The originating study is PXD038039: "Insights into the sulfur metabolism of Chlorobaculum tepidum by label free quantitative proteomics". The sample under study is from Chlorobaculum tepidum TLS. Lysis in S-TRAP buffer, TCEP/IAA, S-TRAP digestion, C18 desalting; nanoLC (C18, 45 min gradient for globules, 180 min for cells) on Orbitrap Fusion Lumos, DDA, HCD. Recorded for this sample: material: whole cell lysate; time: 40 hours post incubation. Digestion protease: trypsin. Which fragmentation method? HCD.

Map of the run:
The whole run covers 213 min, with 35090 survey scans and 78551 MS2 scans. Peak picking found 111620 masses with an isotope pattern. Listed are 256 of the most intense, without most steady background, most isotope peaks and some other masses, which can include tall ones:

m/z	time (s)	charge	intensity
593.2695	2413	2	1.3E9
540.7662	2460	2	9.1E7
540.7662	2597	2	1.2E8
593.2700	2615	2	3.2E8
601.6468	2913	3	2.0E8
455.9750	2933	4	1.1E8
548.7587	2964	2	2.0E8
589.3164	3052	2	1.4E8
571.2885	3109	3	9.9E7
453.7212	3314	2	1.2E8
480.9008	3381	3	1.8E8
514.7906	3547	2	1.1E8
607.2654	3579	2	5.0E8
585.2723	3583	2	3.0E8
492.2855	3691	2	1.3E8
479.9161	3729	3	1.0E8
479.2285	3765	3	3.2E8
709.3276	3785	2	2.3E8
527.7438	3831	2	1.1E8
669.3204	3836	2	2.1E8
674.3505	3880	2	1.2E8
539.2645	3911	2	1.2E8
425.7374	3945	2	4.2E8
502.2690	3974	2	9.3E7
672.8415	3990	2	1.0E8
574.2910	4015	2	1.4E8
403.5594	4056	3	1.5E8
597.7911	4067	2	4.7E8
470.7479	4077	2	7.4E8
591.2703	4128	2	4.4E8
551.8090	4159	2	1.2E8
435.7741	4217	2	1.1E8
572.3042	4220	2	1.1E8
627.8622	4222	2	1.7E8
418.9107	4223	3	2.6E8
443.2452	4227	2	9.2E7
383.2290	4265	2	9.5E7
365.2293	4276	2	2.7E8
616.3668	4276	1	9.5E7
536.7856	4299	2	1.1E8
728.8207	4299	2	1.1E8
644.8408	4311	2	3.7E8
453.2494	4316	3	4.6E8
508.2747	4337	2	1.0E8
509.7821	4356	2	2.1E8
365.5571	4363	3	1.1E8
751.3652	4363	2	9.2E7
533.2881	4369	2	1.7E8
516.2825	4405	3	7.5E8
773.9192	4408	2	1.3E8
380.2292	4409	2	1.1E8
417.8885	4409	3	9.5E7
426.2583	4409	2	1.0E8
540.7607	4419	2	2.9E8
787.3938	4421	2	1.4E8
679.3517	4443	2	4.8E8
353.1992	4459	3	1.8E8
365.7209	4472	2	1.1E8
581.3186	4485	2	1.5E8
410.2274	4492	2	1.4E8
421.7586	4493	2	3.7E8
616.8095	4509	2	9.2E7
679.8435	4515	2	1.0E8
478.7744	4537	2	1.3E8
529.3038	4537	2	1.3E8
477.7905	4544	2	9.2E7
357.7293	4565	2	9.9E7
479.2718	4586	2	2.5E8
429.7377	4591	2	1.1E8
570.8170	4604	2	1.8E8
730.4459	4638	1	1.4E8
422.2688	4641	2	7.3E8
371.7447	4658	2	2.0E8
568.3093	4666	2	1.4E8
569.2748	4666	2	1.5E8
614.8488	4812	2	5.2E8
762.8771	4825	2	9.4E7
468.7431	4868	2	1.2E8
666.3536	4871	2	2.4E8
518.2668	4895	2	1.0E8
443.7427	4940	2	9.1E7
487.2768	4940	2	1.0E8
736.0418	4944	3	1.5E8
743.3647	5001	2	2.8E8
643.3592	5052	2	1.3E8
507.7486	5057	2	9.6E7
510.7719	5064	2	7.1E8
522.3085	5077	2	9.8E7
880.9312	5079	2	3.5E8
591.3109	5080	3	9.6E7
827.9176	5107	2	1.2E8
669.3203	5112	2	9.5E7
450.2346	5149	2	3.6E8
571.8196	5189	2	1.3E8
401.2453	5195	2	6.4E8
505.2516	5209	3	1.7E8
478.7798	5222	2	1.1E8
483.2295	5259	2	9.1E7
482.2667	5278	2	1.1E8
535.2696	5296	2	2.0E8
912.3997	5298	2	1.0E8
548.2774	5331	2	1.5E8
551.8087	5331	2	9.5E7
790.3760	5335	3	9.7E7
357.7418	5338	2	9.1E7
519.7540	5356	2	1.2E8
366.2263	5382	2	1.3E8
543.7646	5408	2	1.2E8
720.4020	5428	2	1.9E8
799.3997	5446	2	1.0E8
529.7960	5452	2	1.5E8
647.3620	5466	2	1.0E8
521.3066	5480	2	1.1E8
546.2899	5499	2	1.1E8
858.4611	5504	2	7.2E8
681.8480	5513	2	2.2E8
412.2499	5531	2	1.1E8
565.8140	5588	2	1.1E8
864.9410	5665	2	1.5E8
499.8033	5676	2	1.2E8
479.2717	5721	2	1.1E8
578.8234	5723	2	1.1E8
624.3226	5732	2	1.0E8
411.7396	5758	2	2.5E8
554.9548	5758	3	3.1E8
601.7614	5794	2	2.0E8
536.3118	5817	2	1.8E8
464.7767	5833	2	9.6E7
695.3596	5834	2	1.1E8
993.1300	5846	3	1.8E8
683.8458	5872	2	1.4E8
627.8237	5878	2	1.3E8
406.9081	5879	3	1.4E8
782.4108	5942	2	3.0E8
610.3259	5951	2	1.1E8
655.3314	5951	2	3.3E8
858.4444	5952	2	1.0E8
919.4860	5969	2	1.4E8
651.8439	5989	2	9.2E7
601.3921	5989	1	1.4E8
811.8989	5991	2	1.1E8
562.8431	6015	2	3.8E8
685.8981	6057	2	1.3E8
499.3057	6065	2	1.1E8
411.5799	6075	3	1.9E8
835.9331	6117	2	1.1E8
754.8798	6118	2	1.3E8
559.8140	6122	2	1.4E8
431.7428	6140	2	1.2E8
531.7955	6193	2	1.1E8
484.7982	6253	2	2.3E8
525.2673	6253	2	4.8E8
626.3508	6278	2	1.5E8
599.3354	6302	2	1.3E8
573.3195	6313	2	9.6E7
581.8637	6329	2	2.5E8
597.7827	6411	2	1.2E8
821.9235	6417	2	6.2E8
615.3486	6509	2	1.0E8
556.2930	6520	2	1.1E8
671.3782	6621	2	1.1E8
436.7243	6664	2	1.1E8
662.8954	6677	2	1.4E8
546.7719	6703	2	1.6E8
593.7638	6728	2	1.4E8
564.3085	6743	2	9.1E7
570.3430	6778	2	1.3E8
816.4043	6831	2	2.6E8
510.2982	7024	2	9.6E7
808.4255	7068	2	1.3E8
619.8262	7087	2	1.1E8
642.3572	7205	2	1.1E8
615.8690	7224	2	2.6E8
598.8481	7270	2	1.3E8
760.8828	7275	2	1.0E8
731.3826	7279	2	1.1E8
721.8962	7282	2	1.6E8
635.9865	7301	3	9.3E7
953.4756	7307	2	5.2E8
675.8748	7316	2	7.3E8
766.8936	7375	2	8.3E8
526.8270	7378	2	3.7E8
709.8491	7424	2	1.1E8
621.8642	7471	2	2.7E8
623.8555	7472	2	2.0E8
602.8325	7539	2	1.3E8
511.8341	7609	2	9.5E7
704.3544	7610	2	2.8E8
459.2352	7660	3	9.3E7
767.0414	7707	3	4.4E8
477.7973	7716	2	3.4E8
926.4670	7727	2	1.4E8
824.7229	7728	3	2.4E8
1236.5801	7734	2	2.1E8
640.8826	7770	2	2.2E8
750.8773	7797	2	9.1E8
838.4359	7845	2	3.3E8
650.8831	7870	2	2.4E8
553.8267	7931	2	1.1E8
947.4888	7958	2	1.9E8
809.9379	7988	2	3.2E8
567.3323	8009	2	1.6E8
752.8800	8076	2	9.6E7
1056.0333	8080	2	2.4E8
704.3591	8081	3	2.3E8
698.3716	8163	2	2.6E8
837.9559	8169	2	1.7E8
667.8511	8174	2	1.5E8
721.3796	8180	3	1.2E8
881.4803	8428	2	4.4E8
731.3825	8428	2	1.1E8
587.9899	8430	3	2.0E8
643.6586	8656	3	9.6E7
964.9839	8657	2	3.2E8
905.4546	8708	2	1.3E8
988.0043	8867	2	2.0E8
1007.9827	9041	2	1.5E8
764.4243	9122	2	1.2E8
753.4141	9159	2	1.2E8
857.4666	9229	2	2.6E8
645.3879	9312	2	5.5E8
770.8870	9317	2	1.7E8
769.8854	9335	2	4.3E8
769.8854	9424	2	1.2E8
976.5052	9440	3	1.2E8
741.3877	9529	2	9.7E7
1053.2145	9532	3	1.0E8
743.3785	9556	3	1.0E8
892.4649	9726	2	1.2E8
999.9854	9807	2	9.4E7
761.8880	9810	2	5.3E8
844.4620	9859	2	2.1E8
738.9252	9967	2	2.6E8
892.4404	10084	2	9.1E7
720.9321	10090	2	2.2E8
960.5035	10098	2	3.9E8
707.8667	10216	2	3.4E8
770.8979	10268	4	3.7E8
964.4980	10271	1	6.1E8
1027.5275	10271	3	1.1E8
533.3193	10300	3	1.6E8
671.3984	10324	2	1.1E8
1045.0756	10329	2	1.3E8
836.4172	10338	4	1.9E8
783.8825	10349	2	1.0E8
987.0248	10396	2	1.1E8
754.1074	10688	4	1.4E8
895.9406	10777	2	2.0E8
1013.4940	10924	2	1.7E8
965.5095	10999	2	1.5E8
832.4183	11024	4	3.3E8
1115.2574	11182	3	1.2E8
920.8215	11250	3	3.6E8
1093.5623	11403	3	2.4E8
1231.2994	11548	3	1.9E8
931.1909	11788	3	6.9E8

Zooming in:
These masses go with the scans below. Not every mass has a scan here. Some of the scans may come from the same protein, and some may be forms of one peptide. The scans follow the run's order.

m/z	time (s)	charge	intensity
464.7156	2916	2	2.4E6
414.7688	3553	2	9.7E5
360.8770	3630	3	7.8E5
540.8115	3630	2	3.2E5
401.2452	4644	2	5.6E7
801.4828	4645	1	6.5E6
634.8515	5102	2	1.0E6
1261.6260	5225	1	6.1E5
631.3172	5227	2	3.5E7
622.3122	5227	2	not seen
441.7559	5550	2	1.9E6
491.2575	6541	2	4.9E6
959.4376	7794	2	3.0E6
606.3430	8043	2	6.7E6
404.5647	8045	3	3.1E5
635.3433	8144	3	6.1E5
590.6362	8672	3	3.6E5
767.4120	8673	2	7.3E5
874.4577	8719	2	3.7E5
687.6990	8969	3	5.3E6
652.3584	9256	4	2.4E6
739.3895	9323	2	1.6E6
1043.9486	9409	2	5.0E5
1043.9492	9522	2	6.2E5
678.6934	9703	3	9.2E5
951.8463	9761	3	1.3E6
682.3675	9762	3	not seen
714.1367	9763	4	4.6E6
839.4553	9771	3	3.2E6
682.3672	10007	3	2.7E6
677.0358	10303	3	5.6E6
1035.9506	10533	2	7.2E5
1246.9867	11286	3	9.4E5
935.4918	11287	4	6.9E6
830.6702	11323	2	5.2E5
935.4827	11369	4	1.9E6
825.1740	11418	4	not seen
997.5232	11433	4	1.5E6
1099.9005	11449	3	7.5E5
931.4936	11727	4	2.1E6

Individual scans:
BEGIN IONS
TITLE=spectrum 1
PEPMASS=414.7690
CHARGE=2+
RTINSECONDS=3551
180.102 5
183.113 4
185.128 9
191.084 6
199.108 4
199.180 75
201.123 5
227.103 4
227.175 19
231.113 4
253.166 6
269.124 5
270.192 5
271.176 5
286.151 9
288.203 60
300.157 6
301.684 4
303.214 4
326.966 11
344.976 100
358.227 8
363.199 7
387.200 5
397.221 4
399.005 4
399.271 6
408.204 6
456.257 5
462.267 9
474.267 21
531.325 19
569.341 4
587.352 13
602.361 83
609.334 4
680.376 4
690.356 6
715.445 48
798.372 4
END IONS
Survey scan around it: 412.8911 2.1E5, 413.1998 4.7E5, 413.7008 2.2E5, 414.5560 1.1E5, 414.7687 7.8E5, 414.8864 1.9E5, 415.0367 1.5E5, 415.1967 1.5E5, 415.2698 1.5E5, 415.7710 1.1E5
Ranked matches:
1) ILADIRK (95%)
From: Porphobilinogen deaminase (hemC, Q8KCJ4)
Assignments: int(LA) at 185.128, a2 at 199.180, b2 at 227.175, int(IR) at 270.192, int(LAD) at 300.157, y5^2 at 301.684, y2 at 303.214, y6^2 at 358.227, y3-17 at 399.271, int(ADIR) at 456.257, y4 at 531.325, y5 at 602.361, y6 at 715.445

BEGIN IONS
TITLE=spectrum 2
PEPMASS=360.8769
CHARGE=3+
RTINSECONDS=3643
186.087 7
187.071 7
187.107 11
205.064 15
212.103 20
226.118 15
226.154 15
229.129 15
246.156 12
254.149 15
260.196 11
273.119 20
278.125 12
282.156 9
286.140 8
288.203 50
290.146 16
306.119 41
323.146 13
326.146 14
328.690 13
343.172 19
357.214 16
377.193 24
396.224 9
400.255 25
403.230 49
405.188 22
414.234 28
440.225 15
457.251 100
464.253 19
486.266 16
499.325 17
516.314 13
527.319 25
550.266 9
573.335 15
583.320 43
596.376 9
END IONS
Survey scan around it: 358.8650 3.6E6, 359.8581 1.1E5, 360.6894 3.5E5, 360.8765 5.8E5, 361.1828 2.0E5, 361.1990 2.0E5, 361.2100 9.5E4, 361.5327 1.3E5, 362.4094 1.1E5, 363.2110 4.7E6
Ranked matches:
1) GLKDLPPNAR (90%)
From: Porphobilinogen deaminase (hemC, Q8KCJ4)
Assignments: y4^2 at 229.129, y2 at 246.156, y3-17 at 343.172, int(LKD) at 357.214, b4-18 at 396.224, b4 at 414.234, y4-17 at 440.225, y4 at 457.251, a5 at 499.325, b5 at 527.319

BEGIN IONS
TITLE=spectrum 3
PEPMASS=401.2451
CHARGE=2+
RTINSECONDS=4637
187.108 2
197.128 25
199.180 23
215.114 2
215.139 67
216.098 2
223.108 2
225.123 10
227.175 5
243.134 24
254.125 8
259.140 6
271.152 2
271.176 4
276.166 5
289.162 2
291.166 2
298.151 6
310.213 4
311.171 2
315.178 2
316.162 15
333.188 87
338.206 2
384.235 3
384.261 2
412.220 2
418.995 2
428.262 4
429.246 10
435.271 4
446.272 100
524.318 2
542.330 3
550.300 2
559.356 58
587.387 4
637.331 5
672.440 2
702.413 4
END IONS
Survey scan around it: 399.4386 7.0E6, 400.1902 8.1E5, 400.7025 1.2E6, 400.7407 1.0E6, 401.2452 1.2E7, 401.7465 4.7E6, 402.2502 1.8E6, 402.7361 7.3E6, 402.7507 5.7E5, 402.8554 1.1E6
Ranked matches:
1) ELIIGTR (99%)
From: Porphobilinogen deaminase (hemC, Q8KCJ4)
Assignments: int(LI-28) at 199.180, a2 at 215.139, b2-18 at 225.123, int(LI) at 227.175, b2 at 243.134, y2-17 at 259.140, y5-18^2 at 271.176, y2 at 276.166, y3-18 at 315.178, y3-17 at 316.162, y3 at 333.188, b3-18 at 338.206, y4-18 at 428.262, y4-17 at 429.246, y4 at 446.272, y5-17 at 542.330, y5 at 559.356, y6 at 672.440

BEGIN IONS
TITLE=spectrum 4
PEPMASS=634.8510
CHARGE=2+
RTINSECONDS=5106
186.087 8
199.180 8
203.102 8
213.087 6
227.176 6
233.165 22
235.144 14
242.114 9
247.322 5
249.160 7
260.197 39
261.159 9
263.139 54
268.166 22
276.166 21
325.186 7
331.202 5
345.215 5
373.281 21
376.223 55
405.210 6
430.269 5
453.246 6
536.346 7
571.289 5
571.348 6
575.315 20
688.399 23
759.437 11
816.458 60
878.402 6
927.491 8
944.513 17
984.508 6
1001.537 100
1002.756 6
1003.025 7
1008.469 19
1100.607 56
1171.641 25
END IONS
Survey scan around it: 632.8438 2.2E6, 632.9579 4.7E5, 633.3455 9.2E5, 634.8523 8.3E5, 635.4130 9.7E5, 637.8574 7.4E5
Ranked matches:
1) PAVGQGALGIETR (99%)
From: Porphobilinogen deaminase (hemC, Q8KCJ4)
Assignments: int(GQ) at 186.087, b3 at 268.166, y2 at 276.166, b4 at 325.186, y3 at 405.210, b5 at 453.246, y5 at 575.315, y6 at 688.399, y7 at 759.437, y8 at 816.458, y9-17 at 927.491, y9 at 944.513, y10-17 at 984.508, y10 at 1001.537, y11 at 1100.607, y12 at 1171.641

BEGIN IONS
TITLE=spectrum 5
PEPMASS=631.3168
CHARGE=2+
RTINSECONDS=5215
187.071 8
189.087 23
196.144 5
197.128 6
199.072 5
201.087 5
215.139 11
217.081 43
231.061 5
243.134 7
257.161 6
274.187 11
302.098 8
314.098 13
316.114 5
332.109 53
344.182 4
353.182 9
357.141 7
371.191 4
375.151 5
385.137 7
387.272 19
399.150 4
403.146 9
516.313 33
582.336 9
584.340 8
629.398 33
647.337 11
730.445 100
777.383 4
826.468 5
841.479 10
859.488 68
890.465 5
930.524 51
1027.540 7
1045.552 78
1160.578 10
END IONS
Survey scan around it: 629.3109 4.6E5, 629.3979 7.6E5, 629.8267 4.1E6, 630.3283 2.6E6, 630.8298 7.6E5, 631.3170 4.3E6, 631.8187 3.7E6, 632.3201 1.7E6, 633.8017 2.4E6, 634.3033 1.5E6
Ranked matches:
1) TDDAETIEIVR (99%)
From: Porphobilinogen deaminase (hemC, Q8KCJ4)
Assignments: int(DA) at 187.071, a2 at 189.087, int(TI-18) at 197.128, b2-18 at 199.072, int(AE) at 201.087, int(TI) at 215.139, b2 at 217.081, int(DD) at 231.061, int(IE) at 243.134, y2-17 at 257.161, y2 at 274.187, int(DDA) at 302.098, b3-18 at 314.098, int(DAE) at 316.114, b3 at 332.109, int(ETI) at 344.182, a4 at 375.151, b4-18 at 385.137, y3 at 387.272, b4 at 403.146, y4 at 516.313, y5 at 629.398, y6 at 730.445, y7-18 at 841.479, y7 at 859.488, y8 at 930.524, y9-18 at 1027.540, y9 at 1045.552, y10 at 1160.578

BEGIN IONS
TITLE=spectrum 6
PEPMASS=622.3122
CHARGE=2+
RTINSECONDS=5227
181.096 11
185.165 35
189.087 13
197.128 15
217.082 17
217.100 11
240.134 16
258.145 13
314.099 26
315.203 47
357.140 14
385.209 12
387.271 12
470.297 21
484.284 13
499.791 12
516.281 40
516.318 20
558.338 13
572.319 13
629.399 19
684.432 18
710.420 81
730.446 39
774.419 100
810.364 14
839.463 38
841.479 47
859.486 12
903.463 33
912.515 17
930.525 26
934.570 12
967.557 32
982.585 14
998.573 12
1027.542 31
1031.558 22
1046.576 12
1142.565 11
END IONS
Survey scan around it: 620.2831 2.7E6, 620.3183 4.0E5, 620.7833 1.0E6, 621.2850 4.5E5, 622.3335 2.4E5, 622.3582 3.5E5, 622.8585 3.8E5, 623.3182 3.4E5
Compared with scan 5, the neutral mass is about 18.01 Da lighter. Shared peaks include scan 5's b2, y3, y4, y5, y6, y7 and y8. Moved by the same mass: scan 5's b3 to 314.099, y9 to 1027.542, y10 to 1142.565.
Ranked matches:
1) TDD[-18.0106]AETIEIVR (80%)
2) TDDAE[-18.0106]TIEIVR (5%)
These differ only in where the modification sits.
From: Porphobilinogen deaminase (hemC, Q8KCJ4)
Assignments (best match): a2 at 189.087, b2 at 217.082, b3 at 314.099, y5^2 at 315.203, y3 at 387.271, y4 at 516.318, y5 at 629.399, y6 at 730.446, y7-18 at 841.479, y7 at 859.486, y8-18 at 912.515, y8 at 930.525, y9 at 1027.542, y10 at 1142.565

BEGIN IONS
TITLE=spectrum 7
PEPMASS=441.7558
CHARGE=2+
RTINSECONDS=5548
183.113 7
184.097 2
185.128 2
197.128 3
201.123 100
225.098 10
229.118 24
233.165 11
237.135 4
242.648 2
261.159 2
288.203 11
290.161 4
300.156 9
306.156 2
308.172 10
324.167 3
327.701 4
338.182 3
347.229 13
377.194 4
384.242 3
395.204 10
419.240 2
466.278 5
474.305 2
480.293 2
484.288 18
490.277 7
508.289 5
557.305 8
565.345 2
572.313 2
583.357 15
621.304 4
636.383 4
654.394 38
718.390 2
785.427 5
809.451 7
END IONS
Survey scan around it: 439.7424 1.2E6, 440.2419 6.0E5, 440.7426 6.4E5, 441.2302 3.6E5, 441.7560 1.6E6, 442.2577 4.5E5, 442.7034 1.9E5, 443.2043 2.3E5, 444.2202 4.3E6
Ranked matches:
1) DLAVHSLK (99%)
From: Porphobilinogen deaminase (hemC, Q8KCJ4)
Assignments: int(LA) at 185.128, a2 at 201.123, int(HS) at 225.098, b2 at 229.118, int(VH) at 237.135, y4^2 at 242.648, b3 at 300.156, int(VHS-18) at 306.156, int(AVH) at 308.172, int(VHS) at 324.167, y6^2 at 327.701, int(HSL) at 338.182, y3 at 347.229, y7^2 at 384.242, int(AVHS) at 395.204, y4-18 at 466.278, y4 at 484.288, y5-18 at 565.345, y5 at 583.357, y6-18 at 636.383, y6 at 654.394, b7-18 at 718.390

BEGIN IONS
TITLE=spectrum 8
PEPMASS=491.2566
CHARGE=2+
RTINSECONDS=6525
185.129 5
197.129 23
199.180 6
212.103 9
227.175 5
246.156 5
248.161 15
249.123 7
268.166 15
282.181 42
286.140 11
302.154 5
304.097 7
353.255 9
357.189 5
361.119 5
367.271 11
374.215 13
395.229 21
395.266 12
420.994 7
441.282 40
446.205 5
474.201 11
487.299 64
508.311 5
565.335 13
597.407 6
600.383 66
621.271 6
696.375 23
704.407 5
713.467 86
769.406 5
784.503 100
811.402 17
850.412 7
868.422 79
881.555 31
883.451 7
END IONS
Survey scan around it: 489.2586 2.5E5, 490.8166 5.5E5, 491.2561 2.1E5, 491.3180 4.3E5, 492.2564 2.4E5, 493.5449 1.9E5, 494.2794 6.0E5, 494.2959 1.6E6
Ranked matches:
1) IGDMGLFTK (99%)
From: Porphobilinogen deaminase (hemC, Q8KCJ4)
Assignments: y2 at 248.161, b3 at 286.140, int(MGL) at 302.154, int(GDM) at 304.097, int(GDMG) at 361.119, y3 at 395.229, a5 at 446.205, b5 at 474.201, y4 at 508.311, y5 at 565.335, y6 at 696.375, y7 at 811.402, y8-18 at 850.412, y8 at 868.422
Probably co-isolated: VPALILQAR/2 at m/z 490.82, with b2 at 197.129, y2 at 246.156, b3 at 268.166, y3 at 374.215, y4 at 487.299, y5 at 600.383, y6 at 713.467, y7 at 784.503, y8 at 881.555

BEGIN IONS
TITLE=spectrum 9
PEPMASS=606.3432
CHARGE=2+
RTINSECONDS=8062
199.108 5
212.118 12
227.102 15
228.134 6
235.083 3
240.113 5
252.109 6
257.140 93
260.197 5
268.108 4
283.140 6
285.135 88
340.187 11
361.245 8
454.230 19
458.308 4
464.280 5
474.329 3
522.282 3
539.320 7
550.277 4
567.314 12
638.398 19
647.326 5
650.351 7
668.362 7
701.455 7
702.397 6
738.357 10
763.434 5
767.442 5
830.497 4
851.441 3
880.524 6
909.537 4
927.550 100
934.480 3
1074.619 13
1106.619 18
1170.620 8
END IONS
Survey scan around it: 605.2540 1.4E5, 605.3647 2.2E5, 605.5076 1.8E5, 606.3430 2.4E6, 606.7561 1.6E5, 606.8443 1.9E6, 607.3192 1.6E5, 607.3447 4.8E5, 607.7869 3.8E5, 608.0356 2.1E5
Ranked matches:
1) HFPELNITLK (99%)
From: Porphobilinogen deaminase (hemC, Q8KCJ4)
Assignments: int(PE-28) at 199.108, int(PE) at 227.102, int(LN) at 228.134, a2 at 257.140, y2 at 260.197, b2 at 285.135, int(PEL) at 340.187, y3 at 361.245, int(PELN) at 454.230, y8^2 at 464.280, y4 at 474.329, int(PELNI) at 567.314, int(PELNIT) at 668.362, y6 at 701.455, b6 at 738.357, y7 at 830.497, b7 at 851.441, y8-18 at 909.537, y8 at 927.550, b8-18 at 934.480, y9 at 1074.619

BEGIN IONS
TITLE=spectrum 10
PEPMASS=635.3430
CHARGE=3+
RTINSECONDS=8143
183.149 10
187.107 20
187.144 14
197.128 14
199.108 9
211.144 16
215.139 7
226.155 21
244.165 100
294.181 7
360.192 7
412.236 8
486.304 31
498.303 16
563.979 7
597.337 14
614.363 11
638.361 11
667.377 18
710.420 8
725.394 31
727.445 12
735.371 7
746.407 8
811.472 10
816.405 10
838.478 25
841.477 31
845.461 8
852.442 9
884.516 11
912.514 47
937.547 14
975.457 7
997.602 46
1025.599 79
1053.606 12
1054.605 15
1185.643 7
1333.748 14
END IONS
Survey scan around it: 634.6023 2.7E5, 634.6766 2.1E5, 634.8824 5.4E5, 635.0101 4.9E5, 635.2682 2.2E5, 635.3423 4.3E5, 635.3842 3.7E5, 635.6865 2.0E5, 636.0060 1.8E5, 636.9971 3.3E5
Ranked matches:
1) DVPTGTPEGLVISSFTKR (90%)
From: Porphobilinogen deaminase (hemC, Q8KCJ4)
Assignments: a2 at 187.107, y16^3 at 563.979, y5 at 638.361, y12^2 at 667.377, y6 at 725.394, y14^2 at 746.407, y7 at 838.478, y16^2 at 845.461, y8 at 937.547, y12 at 1333.748

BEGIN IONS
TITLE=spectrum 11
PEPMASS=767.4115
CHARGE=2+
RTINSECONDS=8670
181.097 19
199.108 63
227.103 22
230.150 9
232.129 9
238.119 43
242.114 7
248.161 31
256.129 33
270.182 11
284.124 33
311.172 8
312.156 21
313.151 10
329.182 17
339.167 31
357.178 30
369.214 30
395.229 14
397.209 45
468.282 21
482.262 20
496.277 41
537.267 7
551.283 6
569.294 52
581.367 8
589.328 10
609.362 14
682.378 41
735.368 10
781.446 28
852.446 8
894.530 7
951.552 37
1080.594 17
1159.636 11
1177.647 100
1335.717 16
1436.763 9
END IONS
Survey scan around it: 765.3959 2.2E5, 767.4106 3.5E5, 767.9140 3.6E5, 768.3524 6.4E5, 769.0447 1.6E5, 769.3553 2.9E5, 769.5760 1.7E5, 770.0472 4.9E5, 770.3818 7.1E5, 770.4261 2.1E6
Ranked matches:
1) PTGTPEGLVISSFTK (99%)
From: Porphobilinogen deaminase (hemC, Q8KCJ4)
Assignments: b2-18 at 181.097, b2 at 199.108, int(PE) at 227.103, y2-18 at 230.150, b3-18 at 238.119, y2 at 248.161, b3 at 256.129, int(GLV) at 270.182, int(PEG) at 284.124, a4 at 329.182, b4-18 at 339.167, b4 at 357.178, y3 at 395.229, int(PEGL) at 397.209, y4 at 482.262, int(PEGLV) at 496.277, y5-18 at 551.283, y5 at 569.294, y11^2 at 589.328, int(PEGLVI) at 609.362, y6 at 682.378, b8-18 at 735.368, y7 at 781.446, b9 at 852.446, y8 at 894.530, y9 at 951.552, y10 at 1080.594, y11-18 at 1159.636, y11 at 1177.647, y13 at 1335.717, y14 at 1436.763

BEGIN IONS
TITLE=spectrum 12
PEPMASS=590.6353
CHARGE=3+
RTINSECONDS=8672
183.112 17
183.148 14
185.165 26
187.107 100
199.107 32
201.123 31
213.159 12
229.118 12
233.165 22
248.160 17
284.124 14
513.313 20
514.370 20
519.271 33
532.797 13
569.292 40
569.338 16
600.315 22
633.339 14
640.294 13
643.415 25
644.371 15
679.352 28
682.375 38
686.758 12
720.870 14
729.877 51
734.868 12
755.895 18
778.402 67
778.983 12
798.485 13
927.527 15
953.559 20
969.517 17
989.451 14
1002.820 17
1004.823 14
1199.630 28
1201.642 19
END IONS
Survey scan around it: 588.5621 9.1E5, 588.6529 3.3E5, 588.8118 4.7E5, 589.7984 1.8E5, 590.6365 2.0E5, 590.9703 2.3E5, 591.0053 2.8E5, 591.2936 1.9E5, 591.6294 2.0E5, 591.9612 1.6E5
Relative to scan 10, this peptide measures about 134.12 Da lighter. Moved by the same mass, divided by the ion's charge: that scan's y12 to 1199.630 (y11 here), y12^2 to 600.315 (y11^2 here), y14^2 to 679.352 (y13^2 here), y16^2 to 778.402 (y15^2 here), y16^3 to 519.271 (y15^3 here).
Ranked matches:
1) DVPTGTPEGLVISSFTK plus a sodium ion in place of a proton (+21.982 Da), site not determined (90%)
From: Porphobilinogen deaminase (hemC, Q8KCJ4)
Assignments: int(IS-18) at 183.112, int(LV-28) at 185.165, a2 at 187.107, int(PT) at 199.107, int(IS) at 201.123, int(LV) at 213.159, y2 at 248.160, y15^3 at 519.271, y5 at 569.292, y11^2 at 600.315, y13^2 at 679.352, y6 at 682.375, y14-18^2 at 720.870, y14^2 at 729.877, y15^2 at 778.402, b10 at 989.451, y11 at 1199.630

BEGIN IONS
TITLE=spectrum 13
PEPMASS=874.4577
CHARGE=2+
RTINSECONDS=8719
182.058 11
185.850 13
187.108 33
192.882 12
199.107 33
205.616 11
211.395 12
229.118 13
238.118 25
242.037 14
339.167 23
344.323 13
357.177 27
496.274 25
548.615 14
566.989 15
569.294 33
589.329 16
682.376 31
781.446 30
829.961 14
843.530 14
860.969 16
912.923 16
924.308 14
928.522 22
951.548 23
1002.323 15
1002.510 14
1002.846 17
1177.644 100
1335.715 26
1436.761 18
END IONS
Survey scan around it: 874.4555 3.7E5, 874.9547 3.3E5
Relative to scan 12, the neutral mass is about 21.98 Da lighter. Shared peaks include scan 12's y5 and y6. Moved by the same mass, divided by the ion's charge: scan 12's y11 to 1177.644, y11^2 to 589.329.
Ranked matches:
1) DVPTGTPEGLVISSFTK (90%)
From: Porphobilinogen deaminase (hemC, Q8KCJ4)
Assignments: a2 at 187.108, int(PT) at 199.107, int(PTGT) at 357.177, int(PEGLV) at 496.274, y5 at 569.294, y11^2 at 589.329, y6 at 682.376, y7 at 781.446, y9 at 951.548, y11 at 1177.644, y13 at 1335.715, y14 at 1436.761

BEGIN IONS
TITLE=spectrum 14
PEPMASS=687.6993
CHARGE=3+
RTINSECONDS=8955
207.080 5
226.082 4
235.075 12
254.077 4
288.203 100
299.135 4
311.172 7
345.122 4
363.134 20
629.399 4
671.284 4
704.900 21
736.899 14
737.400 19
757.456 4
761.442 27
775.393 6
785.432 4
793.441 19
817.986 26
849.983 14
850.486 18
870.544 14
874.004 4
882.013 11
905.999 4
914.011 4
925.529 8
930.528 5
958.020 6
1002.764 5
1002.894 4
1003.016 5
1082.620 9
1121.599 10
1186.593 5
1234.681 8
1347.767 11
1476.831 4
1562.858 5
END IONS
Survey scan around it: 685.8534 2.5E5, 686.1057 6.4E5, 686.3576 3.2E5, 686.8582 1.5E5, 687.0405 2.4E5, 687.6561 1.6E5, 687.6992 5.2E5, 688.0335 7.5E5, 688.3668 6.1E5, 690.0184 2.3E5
Ranked matches:
1) M[+15.9949]SQLLSM[+15.9949]RPDLQILDIR (99%)
From: Porphobilinogen deaminase (hemC, Q8KCJ4)
Assignments: a2 at 207.080, b2 at 235.075, y2 at 288.203, b3-64 at 299.135, b3-18 at 345.122, b3 at 363.134, y5 at 629.399, y12-64^2 at 704.900, y12^2 at 736.899, y12^2 13C at 737.400, y6 at 757.456, y13-64^2 at 761.442, y13^2 at 793.441, y14-64^2 at 817.986, y14^2 at 849.983, y14^2 13C at 850.486, y7 at 870.544, y15-64^2 at 882.013, y15^2 at 914.011, y9 at 1082.620

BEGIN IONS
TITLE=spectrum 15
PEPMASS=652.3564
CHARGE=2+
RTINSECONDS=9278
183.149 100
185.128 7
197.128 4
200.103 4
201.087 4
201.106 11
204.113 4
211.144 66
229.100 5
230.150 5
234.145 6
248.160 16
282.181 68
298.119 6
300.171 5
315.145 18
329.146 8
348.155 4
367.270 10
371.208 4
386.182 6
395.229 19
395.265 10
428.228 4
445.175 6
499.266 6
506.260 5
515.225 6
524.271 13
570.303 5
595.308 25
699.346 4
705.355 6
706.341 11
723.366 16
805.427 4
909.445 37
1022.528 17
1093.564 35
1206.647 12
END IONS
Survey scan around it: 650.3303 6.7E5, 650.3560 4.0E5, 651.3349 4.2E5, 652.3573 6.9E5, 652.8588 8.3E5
Ranked matches:
1) PLALWQAEFTK (99%)
From: Porphobilinogen deaminase (hemC, Q8KCJ4)
Assignments: a2 at 183.149, int(LA) at 185.128, int(QA) at 200.103, int(AE) at 201.087, b2 at 211.144, y2-18 at 230.150, y2 at 248.160, b3 at 282.181, int(LW) at 300.171, int(WQ) at 315.145, int(QAE) at 329.146, int(AEF) at 348.155, a4 at 367.270, int(ALW) at 371.208, int(WQA) at 386.182, y3 at 395.229, b4 at 395.265, int(LWQ) at 428.228, int(ALWQ) at 499.266, y4-18 at 506.260, int(WQAE) at 515.225, y4 at 524.271, y5 at 595.308, y6-18 at 705.355, y6-17 at 706.341, y6 at 723.366, y7 at 909.445, y8 at 1022.528, y9 at 1093.564, y10 at 1206.647

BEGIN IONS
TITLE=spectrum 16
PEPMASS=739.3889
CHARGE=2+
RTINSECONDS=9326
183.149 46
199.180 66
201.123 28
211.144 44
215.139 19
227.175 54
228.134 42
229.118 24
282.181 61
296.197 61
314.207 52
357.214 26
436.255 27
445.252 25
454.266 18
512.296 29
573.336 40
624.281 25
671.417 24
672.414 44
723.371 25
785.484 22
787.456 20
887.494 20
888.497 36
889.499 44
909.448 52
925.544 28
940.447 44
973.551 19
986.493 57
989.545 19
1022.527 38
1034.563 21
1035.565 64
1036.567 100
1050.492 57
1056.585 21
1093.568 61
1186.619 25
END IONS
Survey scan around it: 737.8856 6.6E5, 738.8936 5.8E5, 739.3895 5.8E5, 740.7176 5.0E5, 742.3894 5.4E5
Relative to scan 15, the neutral mass is about 174.07 Da heavier. The peaks in common include that scan's y6, y7, y8 and y9.
Ranked matches:
1) SSPLALWQAEFTK (90%)
From: Porphobilinogen deaminase (hemC, Q8KCJ4)
Assignments: y6 at 723.371, y7 at 909.448, y8 at 1022.527, y9 at 1093.568

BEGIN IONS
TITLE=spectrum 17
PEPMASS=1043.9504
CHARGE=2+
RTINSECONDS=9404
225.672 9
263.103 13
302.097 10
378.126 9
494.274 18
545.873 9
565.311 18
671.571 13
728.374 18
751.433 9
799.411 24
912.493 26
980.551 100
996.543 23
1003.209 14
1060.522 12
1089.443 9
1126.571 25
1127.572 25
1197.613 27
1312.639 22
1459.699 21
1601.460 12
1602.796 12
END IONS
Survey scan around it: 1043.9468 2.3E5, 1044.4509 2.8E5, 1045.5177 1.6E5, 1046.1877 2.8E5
Ranked matches:
1) FDDGEFDAM[+15.9949]MLAYAGVYR (55%)
2) FDDGEFDAMM[+15.9949]LAYAGVYR (30%)
These differ only in where the modification sits.
From: Porphobilinogen deaminase (hemC, Q8KCJ4)
Assignments (best match): b2 at 263.103, int(DGE) at 302.097, b3 at 378.126, y4 at 494.274, y5 at 565.311, y6 at 728.374, y7 at 799.411, y8 at 912.493, y10-64 at 1126.571, y10-64 13C at 1127.572, y11-64 at 1197.613, y12-64 at 1312.639, y13-64 at 1459.699

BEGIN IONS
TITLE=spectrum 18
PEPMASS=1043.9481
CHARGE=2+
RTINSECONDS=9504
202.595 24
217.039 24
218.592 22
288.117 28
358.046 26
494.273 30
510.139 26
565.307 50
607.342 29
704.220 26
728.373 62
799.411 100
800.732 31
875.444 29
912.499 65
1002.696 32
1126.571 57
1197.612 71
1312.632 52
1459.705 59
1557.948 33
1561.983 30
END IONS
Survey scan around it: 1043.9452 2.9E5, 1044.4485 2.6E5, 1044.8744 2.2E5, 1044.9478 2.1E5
Ranked matches:
1) FDDGEFDAM[+15.9949]MLAYAGVYR (55%)
2) FDDGEFDAMM[+15.9949]LAYAGVYR (30%)
These differ only in where the modification sits.
From: Porphobilinogen deaminase (hemC, Q8KCJ4)
Assignments (best match): y4 at 494.273, y5 at 565.307, y6 at 728.373, y7 at 799.411, y8 at 912.499, y10-64 at 1126.571, y11-64 at 1197.612, y12-64 at 1312.632, y13-64 at 1459.705

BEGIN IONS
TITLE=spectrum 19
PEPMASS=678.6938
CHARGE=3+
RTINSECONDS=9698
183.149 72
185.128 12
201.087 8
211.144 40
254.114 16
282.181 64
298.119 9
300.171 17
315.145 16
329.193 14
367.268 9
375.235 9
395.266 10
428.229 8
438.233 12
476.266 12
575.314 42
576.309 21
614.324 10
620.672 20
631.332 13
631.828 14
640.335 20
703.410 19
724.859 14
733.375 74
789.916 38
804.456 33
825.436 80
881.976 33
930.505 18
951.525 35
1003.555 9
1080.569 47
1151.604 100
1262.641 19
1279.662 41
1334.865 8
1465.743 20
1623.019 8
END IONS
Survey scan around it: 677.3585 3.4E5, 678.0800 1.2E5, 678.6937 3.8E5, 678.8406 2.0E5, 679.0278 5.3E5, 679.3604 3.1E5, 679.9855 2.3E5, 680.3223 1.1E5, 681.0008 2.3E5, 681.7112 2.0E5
Ranked matches:
1) SSPLALWQAEFTKAELSR (99%)
From: Porphobilinogen deaminase (hemC, Q8KCJ4)
Assignments: int(PL-28) at 183.149, int(LA) at 185.128, int(AE) at 201.087, int(PL) at 211.144, b3-18 at 254.114, int(PLA) at 282.181, int(LW) at 300.171, int(WQ) at 315.145, y3 at 375.235, int(PLAL) at 395.266, int(LWQ) at 428.229, b5-18 at 438.233, y8^2 at 476.266, y5 at 575.314, y10^2 at 576.309, y16^3 at 620.672, y11-18^2 at 631.332, y11-17^2 at 631.828, y11^2 at 640.335, y6 at 703.410, y12-17^2 at 724.859, y12^2 at 733.375, y13^2 at 789.916, y7 at 804.456, y14^2 at 825.436, y15^2 at 881.976, y16^2 at 930.505, y8 at 951.525, y9 at 1080.569, y10 at 1151.604, y11-17 at 1262.641, y11 at 1279.662, y12 at 1465.743

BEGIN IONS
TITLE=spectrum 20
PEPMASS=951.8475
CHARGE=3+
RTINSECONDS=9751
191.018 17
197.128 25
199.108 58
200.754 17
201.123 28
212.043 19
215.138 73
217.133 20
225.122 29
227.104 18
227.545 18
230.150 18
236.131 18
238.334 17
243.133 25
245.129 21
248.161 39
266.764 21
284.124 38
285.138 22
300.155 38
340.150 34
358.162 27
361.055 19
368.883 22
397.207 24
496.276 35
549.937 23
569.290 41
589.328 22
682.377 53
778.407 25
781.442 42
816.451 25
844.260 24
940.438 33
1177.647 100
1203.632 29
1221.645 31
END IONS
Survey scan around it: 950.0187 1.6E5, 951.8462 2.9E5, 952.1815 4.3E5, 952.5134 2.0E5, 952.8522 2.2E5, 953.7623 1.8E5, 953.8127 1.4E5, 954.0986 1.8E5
Relative to scan 13, this peptide measures about 1105.62 Da heavier. The peaks in common include that scan's y5, y6, y7, y11 and y11^2.
Ranked matches:
1) EIDLAVHSLKDVPTGTPEGLVISSFTK (90%)
From: Porphobilinogen deaminase (hemC, Q8KCJ4)
Assignments: int(VP) at 197.128, int(PT) at 199.108, int(SL) at 201.123, a2 at 215.138, b2-18 at 225.122, int(PE) at 227.104, y2-18 at 230.150, b2 at 243.133, y2 at 248.161, int(PEG) at 284.124, int(DLA) at 300.155, b3-18 at 340.150, b3 at 358.162, int(PEGL) at 397.207, int(PEGLV) at 496.276, y5 at 569.290, y11^2 at 589.328, y6 at 682.377, b7 at 778.407, y7 at 781.442, y11 at 1177.647, b11-18 at 1203.632, b11 at 1221.645

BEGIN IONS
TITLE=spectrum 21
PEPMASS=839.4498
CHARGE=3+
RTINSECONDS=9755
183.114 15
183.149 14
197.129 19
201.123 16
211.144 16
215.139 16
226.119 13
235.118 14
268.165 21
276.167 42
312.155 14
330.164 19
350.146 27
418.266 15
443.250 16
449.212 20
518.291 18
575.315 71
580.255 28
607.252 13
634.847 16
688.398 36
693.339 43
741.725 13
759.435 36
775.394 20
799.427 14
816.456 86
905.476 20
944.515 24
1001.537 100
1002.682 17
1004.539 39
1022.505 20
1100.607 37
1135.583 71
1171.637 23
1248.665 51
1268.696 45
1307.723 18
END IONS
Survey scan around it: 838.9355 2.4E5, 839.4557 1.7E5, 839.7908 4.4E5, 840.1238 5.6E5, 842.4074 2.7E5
Compared with scan 4, this peptide measures about 1247.64 Da heavier. The peaks in common include that scan's y5, y6, y7, y8, y9, y10, y11 and y12.
Ranked matches:
1) ISEILPHDVMLPAVGQGALGIETR (90%)
From: Porphobilinogen deaminase (hemC, Q8KCJ4)
Assignments: b2-18 at 183.114, int(LP-28) at 183.149, b2 at 201.123, int(LP) at 211.144, int(PH) at 235.118, int(PAV) at 268.165, y2 at 276.167, b3-18 at 312.155, b3 at 330.164, int(PHD) at 350.146, b4 at 443.250, int(PHDV) at 449.212, y4 at 518.291, y5 at 575.315, int(PHDVM) at 580.255, y13^2 at 634.847, y6 at 688.398, int(PHDVML) at 693.339, y7 at 759.435, y8-17 at 799.427, y8 at 816.456, b8 at 905.476, y9 at 944.515, y10 at 1001.537, b9 at 1004.539, y11 at 1100.607, b10 at 1135.583, y12 at 1171.637, b11 at 1248.665, y13 at 1268.696

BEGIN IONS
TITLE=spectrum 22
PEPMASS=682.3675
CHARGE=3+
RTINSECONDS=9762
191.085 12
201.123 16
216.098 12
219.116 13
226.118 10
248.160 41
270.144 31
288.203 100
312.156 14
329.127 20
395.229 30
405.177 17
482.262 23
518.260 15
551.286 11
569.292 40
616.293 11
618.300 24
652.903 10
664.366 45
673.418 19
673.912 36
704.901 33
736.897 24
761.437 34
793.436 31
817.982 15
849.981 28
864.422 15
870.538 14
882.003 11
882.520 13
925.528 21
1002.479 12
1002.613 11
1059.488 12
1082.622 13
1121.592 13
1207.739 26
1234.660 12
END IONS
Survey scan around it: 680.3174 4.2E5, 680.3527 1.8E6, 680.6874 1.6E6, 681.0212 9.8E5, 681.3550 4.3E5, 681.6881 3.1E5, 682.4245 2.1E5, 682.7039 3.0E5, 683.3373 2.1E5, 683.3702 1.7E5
Against scan 14, the neutral mass is about 16.00 Da lighter. The peaks in common include scan 14's y2, y7, y9, y12^2, y13^2 and y14^2.
Ranked matches:
1) MSQLLSM[+15.9949]RPDLQILDIR (90%)
From: Porphobilinogen deaminase (hemC, Q8KCJ4)
Assignments: a2 at 191.085, y2 at 288.203, b3-18 at 329.127, y12-64^2 at 704.901, y12^2 at 736.897, y13-64^2 at 761.437, y13^2 at 793.436, y14-64^2 at 817.982, y14^2 at 849.981, y7 at 870.538, y9 at 1082.622

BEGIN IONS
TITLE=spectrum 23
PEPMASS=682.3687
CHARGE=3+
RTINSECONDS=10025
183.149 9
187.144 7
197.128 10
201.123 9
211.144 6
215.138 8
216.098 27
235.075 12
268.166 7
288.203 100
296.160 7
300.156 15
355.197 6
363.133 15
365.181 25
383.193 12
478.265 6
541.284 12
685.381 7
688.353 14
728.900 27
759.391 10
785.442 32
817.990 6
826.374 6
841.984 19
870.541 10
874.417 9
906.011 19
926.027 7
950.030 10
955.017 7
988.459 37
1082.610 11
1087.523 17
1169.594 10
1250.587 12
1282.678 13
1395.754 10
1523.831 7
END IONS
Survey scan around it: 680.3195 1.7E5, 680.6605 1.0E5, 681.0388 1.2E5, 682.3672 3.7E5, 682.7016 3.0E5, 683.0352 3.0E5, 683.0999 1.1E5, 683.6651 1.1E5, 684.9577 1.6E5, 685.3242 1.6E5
The same precursor as scan 22, but 4 min later. A modification may sit on another residue here, which would move the fragments between the two sites. The peaks in common include that scan's y2, y7 and y9.
Ranked matches:
1) M[+15.9949]SQLLSMRPDLQILDIR (99%)
From: Porphobilinogen deaminase (hemC, Q8KCJ4)
Assignments: int(LS) at 201.123, int(SQ) at 216.098, b2 at 235.075, y2 at 288.203, b3 at 363.133, y11^2 at 685.381, y12^2 at 728.900, y13^2 at 785.442, y14^2 at 841.984, y7 at 870.541, y15^2 at 906.011, y9 at 1082.610

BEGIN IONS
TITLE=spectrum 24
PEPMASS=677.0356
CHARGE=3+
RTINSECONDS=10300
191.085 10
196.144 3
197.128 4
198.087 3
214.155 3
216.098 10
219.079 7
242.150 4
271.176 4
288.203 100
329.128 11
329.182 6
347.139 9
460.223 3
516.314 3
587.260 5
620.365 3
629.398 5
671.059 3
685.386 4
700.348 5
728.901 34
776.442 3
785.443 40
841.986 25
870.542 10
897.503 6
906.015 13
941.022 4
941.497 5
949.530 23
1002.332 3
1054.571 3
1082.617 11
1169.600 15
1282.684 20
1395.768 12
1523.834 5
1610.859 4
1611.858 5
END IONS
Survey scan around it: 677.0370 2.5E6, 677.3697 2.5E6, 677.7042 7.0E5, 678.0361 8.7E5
Compared with scan 22, the neutral mass is about 16.00 Da lighter. The peaks in common include that scan's y2, y7 and y9. Moved by the same mass, divided by the ion's charge: that scan's y12^2 to 728.901, y13^2 to 785.443, y14^2 to 841.986.
Ranked matches:
1) MSQLLSMRPDLQILDIR (99%)
From: Porphobilinogen deaminase (hemC, Q8KCJ4)
Assignments: a2 at 191.085, int(SQ-18) at 198.087, int(QL-28) at 214.155, int(SQ) at 216.098, b2 at 219.079, int(QL) at 242.150, y2-17 at 271.176, y2 at 288.203, b3-18 at 329.128, int(SQL) at 329.182, b3 at 347.139, b4 at 460.223, y4 at 516.314, y5 at 629.398, y11^2 at 685.386, y12^2 at 728.901, y13-18^2 at 776.442, y13^2 at 785.443, y14^2 at 841.986, y7 at 870.542, y15-17^2 at 897.503, y15^2 at 906.015, y16-17^2 at 941.022, y16^2 at 949.530, y9 at 1082.617

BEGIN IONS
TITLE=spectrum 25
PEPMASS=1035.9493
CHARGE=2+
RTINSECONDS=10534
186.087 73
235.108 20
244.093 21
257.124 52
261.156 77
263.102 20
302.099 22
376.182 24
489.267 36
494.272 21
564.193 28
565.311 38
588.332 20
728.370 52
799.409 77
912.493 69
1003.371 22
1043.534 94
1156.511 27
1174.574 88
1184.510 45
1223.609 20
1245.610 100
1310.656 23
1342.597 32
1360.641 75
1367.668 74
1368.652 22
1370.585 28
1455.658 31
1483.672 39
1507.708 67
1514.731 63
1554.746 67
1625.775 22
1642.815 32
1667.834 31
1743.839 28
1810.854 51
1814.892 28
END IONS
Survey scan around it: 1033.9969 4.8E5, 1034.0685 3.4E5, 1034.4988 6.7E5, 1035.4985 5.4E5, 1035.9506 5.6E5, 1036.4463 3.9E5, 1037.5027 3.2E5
Ranked matches:
1) FDDGEFDAMMLAYAGVYR (99%)
From: Porphobilinogen deaminase (hemC, Q8KCJ4)
Assignments: a2 at 235.108, b2 at 263.102, int(DGE) at 302.099, y4 at 494.272, b5 at 564.193, y5 at 565.311, y6 at 728.370, y7 at 799.409, y8 at 912.493, y9 at 1043.534, y10 at 1174.574, y11 at 1245.610, y12 at 1360.641, y13 at 1507.708

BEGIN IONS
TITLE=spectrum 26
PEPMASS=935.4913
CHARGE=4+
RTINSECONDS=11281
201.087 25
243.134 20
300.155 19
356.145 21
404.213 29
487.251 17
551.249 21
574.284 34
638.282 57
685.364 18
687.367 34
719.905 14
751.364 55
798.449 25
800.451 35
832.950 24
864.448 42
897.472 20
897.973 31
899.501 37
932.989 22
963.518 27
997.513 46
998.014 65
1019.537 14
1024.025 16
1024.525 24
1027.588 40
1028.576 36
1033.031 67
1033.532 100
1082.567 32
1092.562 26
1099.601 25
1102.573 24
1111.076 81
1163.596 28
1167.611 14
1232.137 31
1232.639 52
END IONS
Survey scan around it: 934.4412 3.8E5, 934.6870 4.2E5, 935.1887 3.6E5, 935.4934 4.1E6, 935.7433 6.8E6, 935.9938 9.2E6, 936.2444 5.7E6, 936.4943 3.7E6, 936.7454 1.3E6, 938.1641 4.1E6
Ranked matches:
1) TALRNELTKPVNTPEEAEAVGIELAEVLLSM[+15.9949]GAEK (99%)
From: Porphobilinogen deaminase (hemC, Q8KCJ4)
Assignments: int(EA) at 201.087, int(EL) at 243.134, int(EAV) at 300.155, int(PEE) at 356.145, y4 at 404.213, y5-64 at 487.251, y5 at 551.249, y6-64 at 574.284, y6 at 638.282, b6 at 685.364, y7-64 at 687.367, b13^2 at 719.905, y7 at 751.364, b7 at 798.449, y8-64 at 800.451, b15^2 at 832.950, y8 at 864.448, b16^2 at 897.472, b16^2 13C at 897.973, b8 at 899.501, b17^2 at 932.989, y9 at 963.518, b18^2 at 997.513, b18^2 13C at 998.014, b19-18^2 at 1024.025, b19-17^2 at 1024.525, b9 at 1027.588, b19^2 at 1033.031, b19^2 13C at 1033.532, b20^2 at 1082.567, y10 at 1092.562, y11-64 at 1099.601, b21^2 at 1111.076, y11 at 1163.596, b22^2 at 1167.611, b23^2 at 1232.137, b23^2 13C at 1232.639

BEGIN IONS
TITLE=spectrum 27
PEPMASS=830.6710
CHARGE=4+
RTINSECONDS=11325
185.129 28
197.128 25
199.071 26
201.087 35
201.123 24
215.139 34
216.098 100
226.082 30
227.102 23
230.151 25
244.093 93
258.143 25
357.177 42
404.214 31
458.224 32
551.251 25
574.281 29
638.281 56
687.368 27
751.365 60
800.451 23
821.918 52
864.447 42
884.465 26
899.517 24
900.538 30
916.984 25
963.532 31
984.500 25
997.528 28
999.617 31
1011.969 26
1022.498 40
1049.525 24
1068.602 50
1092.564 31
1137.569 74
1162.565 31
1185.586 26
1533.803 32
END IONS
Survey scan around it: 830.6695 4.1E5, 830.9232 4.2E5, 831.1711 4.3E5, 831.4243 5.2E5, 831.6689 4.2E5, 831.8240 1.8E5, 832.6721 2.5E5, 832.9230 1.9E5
Ranked matches:
1) NELTKPVNTPEEAEAVGIELAEVLLSM[+15.9949]GAEK with a sodium ion in place of a proton (+21.982 Da); the site is not settled (40%)
2) something else (60%)
From: Porphobilinogen deaminase (hemC, Q8KCJ4), if the peptide is right
Assignments: int(LA) at 185.129, int(PV) at 197.128, int(EA) at 201.087, int(LS) at 201.123, int(LT) at 215.139, a2 at 216.098, b2-18 at 226.082, int(PE) at 227.102, int(TK) at 230.151, b2 at 244.093, y2-18 at 258.143, b3 at 357.177, y4 at 404.214, b4 at 458.224, y5 at 551.251, y6-64 at 574.281, y6 at 638.281, y7-64 at 687.368, y7 at 751.365, y8-64 at 800.451, y8 at 864.447, y17^2 at 884.465, y9-64 at 899.517, y19^2 at 984.500, b9 at 997.528, b19^2 at 1022.498, y10 at 1092.564

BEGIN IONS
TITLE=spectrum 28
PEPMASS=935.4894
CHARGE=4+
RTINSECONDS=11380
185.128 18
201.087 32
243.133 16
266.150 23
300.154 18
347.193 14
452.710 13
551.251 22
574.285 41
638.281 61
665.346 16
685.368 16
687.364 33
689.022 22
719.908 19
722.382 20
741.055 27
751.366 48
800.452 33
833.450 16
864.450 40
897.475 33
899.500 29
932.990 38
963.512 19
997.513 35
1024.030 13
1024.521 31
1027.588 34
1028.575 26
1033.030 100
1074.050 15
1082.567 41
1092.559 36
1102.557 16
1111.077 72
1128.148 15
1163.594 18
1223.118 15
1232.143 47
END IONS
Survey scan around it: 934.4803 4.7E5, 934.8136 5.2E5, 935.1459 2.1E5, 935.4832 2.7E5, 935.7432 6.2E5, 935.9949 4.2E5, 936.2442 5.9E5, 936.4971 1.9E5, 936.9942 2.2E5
The same precursor as scan 26, but 2 min later. Recurring here: scan 26's b23^2, y5, y6, y7, y8, y9, y10 and y11.
Ranked matches:
1) TALRNELTKPVNTPEEAEAVGIELAEVLLSM[+15.9949]GAEK (99%)
From: Porphobilinogen deaminase (hemC, Q8KCJ4)
Assignments: int(AL) at 185.128, int(EA) at 201.087, int(EL) at 243.133, int(EAV) at 300.154, y3 at 347.193, y5 at 551.251, y6-64 at 574.285, y6 at 638.281, b18^3 at 665.346, b6 at 685.368, y7-64 at 687.364, b19^3 at 689.022, b13^2 at 719.908, b21^3 at 741.055, y7 at 751.366, y8-64 at 800.452, y8 at 864.450, b16^2 at 897.475, b8 at 899.500, b17^2 at 932.990, y9 at 963.512, b18^2 at 997.513, b19-18^2 at 1024.030, b19-17^2 at 1024.521, b9 at 1027.588, b19^2 at 1033.030, b20-17^2 at 1074.050, b20^2 at 1082.567, y10 at 1092.559, y21^2 at 1102.557, b21^2 at 1111.077, y11 at 1163.594, b23^2 at 1232.143

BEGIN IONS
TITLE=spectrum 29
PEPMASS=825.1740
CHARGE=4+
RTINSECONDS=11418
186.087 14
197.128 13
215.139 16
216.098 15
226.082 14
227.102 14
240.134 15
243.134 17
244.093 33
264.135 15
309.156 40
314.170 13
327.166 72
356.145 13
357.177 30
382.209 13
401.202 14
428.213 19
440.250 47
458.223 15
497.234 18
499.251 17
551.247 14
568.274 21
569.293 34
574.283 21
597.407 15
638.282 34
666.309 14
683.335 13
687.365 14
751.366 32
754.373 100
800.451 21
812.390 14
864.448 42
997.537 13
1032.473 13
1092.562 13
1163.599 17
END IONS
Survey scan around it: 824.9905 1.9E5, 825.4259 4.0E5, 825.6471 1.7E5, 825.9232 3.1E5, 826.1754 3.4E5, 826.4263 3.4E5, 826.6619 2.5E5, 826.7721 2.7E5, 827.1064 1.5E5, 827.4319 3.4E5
Relative to scan 28, the neutral mass is about 441.26 Da lighter. The peaks in common include scan 28's y5, y6, y7, y8, y10 and y11. Moved by the same mass, divided by the ion's charge: that scan's b19^2 to 812.390 (b15^2 here).
Ranked matches:
1) NELTKPVNTPEEAEAVGIELAEVLLSM[+15.9949]GAEK (90%)
From: Porphobilinogen deaminase (hemC, Q8KCJ4)
Assignments: a2 at 216.098, b2-18 at 226.082, b2 at 244.093, int(ELA) at 314.170, int(PEE) at 356.145, b3 at 357.177, b4 at 458.223, y5 at 551.247, b5-17 at 569.293, y6-64 at 574.283, y6 at 638.282, y7-64 at 687.365, y7 at 751.366, y8-64 at 800.451, b15^2 at 812.390, y8 at 864.448, b9 at 997.537, y10 at 1092.562, y11 at 1163.599

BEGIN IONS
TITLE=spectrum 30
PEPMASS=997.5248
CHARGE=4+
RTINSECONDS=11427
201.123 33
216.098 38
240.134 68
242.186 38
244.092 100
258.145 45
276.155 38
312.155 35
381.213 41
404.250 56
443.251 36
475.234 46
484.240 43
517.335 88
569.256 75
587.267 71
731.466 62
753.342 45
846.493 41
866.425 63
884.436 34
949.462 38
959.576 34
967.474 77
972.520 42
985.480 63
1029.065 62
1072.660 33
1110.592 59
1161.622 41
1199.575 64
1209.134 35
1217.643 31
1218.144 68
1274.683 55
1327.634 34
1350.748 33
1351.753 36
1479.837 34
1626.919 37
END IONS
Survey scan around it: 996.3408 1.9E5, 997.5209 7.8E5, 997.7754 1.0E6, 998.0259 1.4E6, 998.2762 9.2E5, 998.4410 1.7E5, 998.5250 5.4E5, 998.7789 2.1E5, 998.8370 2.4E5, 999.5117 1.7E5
Ranked matches: no peptide assigned

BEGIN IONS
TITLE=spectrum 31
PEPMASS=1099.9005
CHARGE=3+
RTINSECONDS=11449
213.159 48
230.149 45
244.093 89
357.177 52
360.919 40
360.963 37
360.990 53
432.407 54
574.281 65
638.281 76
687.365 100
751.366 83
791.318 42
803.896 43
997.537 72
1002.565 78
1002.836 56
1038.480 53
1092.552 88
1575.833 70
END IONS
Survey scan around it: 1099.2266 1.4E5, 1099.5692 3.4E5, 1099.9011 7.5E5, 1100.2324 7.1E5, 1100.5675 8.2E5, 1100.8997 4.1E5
Same neutral mass as scan 29, at another charge. The peaks in common include scan 29's b2, b3, b9, y6, y7 and y10.
Ranked matches:
1) NELTKPVNTPEEAEAVGIELAEVLLSM[+15.9949]GAEK (60%)
2) something else (40%)
From: Porphobilinogen deaminase (hemC, Q8KCJ4), if the peptide is right
Assignments: int(VL) at 213.159, int(TK) at 230.149, b2 at 244.093, b3 at 357.177, y6-64 at 574.281, y6 at 638.281, y7-64 at 687.365, y7 at 751.366, b9 at 997.537, y10 at 1092.552, y15 at 1575.833

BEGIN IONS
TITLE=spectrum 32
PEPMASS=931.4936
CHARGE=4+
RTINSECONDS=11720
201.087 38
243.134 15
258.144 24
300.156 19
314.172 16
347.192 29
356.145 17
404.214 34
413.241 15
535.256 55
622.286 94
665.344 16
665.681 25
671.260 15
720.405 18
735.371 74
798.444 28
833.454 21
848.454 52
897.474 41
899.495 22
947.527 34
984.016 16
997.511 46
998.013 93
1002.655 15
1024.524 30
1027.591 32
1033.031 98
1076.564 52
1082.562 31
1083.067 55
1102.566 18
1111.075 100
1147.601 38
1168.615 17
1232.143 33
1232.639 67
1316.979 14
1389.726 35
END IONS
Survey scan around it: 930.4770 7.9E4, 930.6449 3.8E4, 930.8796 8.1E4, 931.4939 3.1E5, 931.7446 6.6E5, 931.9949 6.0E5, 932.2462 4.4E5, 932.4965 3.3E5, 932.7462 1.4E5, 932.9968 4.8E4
Compared with scan 28, the neutral mass is about 15.98 Da lighter. Shared peaks include scan 28's b16^2, b18^2, b18^3, b19^2, b20^2, b21^2, b23^2 and y3. Shifted by that mass: that scan's y5 to 535.256, y6 to 622.286, y7 to 735.371, y8 to 848.454, y9 to 947.527.
Ranked matches:
1) TALRNELTKPVNTPEEAEAVGIELAEVLLSMGAEK (99%)
From: Porphobilinogen deaminase (hemC, Q8KCJ4)
Assignments: int(EA) at 201.087, int(EL) at 243.134, y2-18 at 258.144, int(EAV) at 300.156, int(ELA) at 314.172, y3 at 347.192, int(PEE) at 356.145, y4 at 404.214, int(GIEL) at 413.241, y5 at 535.256, y6 at 622.286, b18^3 at 665.344, b18^3 13C at 665.681, y7 at 735.371, b7 at 798.444, y8 at 848.454, b16^2 at 897.474, b8 at 899.495, y9 at 947.527, b18^2 at 997.511, b18^2 13C at 998.013, b19-17^2 at 1024.524, b9 at 1027.591, b19^2 at 1033.031, y10 at 1076.564, b20^2 at 1082.562, b20^2 13C at 1083.067, b21-17^2 at 1102.566, b21^2 at 1111.075, y11 at 1147.601, b23^2 at 1232.143, b23^2 13C at 1232.639, y13 at 1389.726

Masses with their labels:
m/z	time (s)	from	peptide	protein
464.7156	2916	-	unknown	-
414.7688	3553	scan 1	ILADIRK	hemC
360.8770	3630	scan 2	GLKDLPPNAR	hemC
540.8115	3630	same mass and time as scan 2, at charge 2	GLKDLPPNAR	hemC
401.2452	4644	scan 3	ELIIGTR	hemC
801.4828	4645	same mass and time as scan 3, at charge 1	ELIIGTR	hemC
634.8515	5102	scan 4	PAVGQGALGIETR	hemC
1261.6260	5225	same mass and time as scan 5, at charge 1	TDDAETIEIVR	hemC
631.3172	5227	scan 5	TDDAETIEIVR	hemC
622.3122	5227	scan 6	TDD[-18.0106]AETIEIVR (site uncertain)	hemC
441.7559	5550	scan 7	DLAVHSLK	hemC
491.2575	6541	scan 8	IGDMGLFTK	hemC
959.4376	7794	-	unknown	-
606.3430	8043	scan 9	HFPELNITLK	hemC
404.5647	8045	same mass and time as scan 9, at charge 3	HFPELNITLK	hemC
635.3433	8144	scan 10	DVPTGTPEGLVISSFTKR	hemC
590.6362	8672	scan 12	DVPTGTPEGLVISSFTK plus a sodium ion in place of a proton (+21.982 Da), site not determined	hemC
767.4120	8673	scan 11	PTGTPEGLVISSFTK	hemC
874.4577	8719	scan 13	DVPTGTPEGLVISSFTK	hemC
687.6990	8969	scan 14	M[+15.9949]SQLLSM[+15.9949]RPDLQILDIR	hemC
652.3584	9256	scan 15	PLALWQAEFTK	hemC
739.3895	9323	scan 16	SSPLALWQAEFTK	hemC
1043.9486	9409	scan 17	FDDGEFDAM[+15.9949]MLAYAGVYR (site uncertain)	hemC
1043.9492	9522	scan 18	FDDGEFDAM[+15.9949]MLAYAGVYR (site uncertain)	hemC
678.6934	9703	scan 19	SSPLALWQAEFTKAELSR	hemC
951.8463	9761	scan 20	EIDLAVHSLKDVPTGTPEGLVISSFTK	hemC
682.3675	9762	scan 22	MSQLLSM[+15.9949]RPDLQILDIR	hemC
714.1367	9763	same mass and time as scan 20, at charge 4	EIDLAVHSLKDVPTGTPEGLVISSFTK	hemC
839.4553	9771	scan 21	ISEILPHDVMLPAVGQGALGIETR	hemC
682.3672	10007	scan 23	M[+15.9949]SQLLSMRPDLQILDIR	hemC
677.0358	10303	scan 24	MSQLLSMRPDLQILDIR	hemC
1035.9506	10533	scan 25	FDDGEFDAMMLAYAGVYR	hemC
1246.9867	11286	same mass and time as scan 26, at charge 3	TALRNELTKPVNTPEEAEAVGIELAEVLLSM[+15.9949]GAEK	hemC
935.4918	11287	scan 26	TALRNELTKPVNTPEEAEAVGIELAEVLLSM[+15.9949]GAEK	hemC
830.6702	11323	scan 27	NELTKPVNTPEEAEAVGIELAEVLLSM[+15.9949]GAEK plus a sodium ion in place of a proton (+21.982 Da), site not determined (only a guess)	hemC, if the peptide is right
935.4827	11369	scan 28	TALRNELTKPVNTPEEAEAVGIELAEVLLSM[+15.9949]GAEK	hemC
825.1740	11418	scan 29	NELTKPVNTPEEAEAVGIELAEVLLSM[+15.9949]GAEK	hemC
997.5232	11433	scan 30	unknown	-
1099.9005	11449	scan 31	NELTKPVNTPEEAEAVGIELAEVLLSM[+15.9949]GAEK (uncertain)	hemC, if the peptide is right
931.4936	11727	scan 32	TALRNELTKPVNTPEEAEAVGIELAEVLLSMGAEK	hemC

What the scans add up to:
- Scans 1, 2, 3, 4, 5, 6, 7, 8, 9, 10, 11, 12, 13, 14, 15, 16, 17, 18, 19, 20, 21, 22, 23, 24, 25, 26, 28, 29 and 32: 20 peptides of Porphobilinogen deaminase (hemC, Q8KCJ4). These scans cover residues 4-38, 55-63, 73-100, 114-123, 132-148, 158-175, 182-216 and 269-310 of its 312 residues. Scans 27 and 31 may belong here too.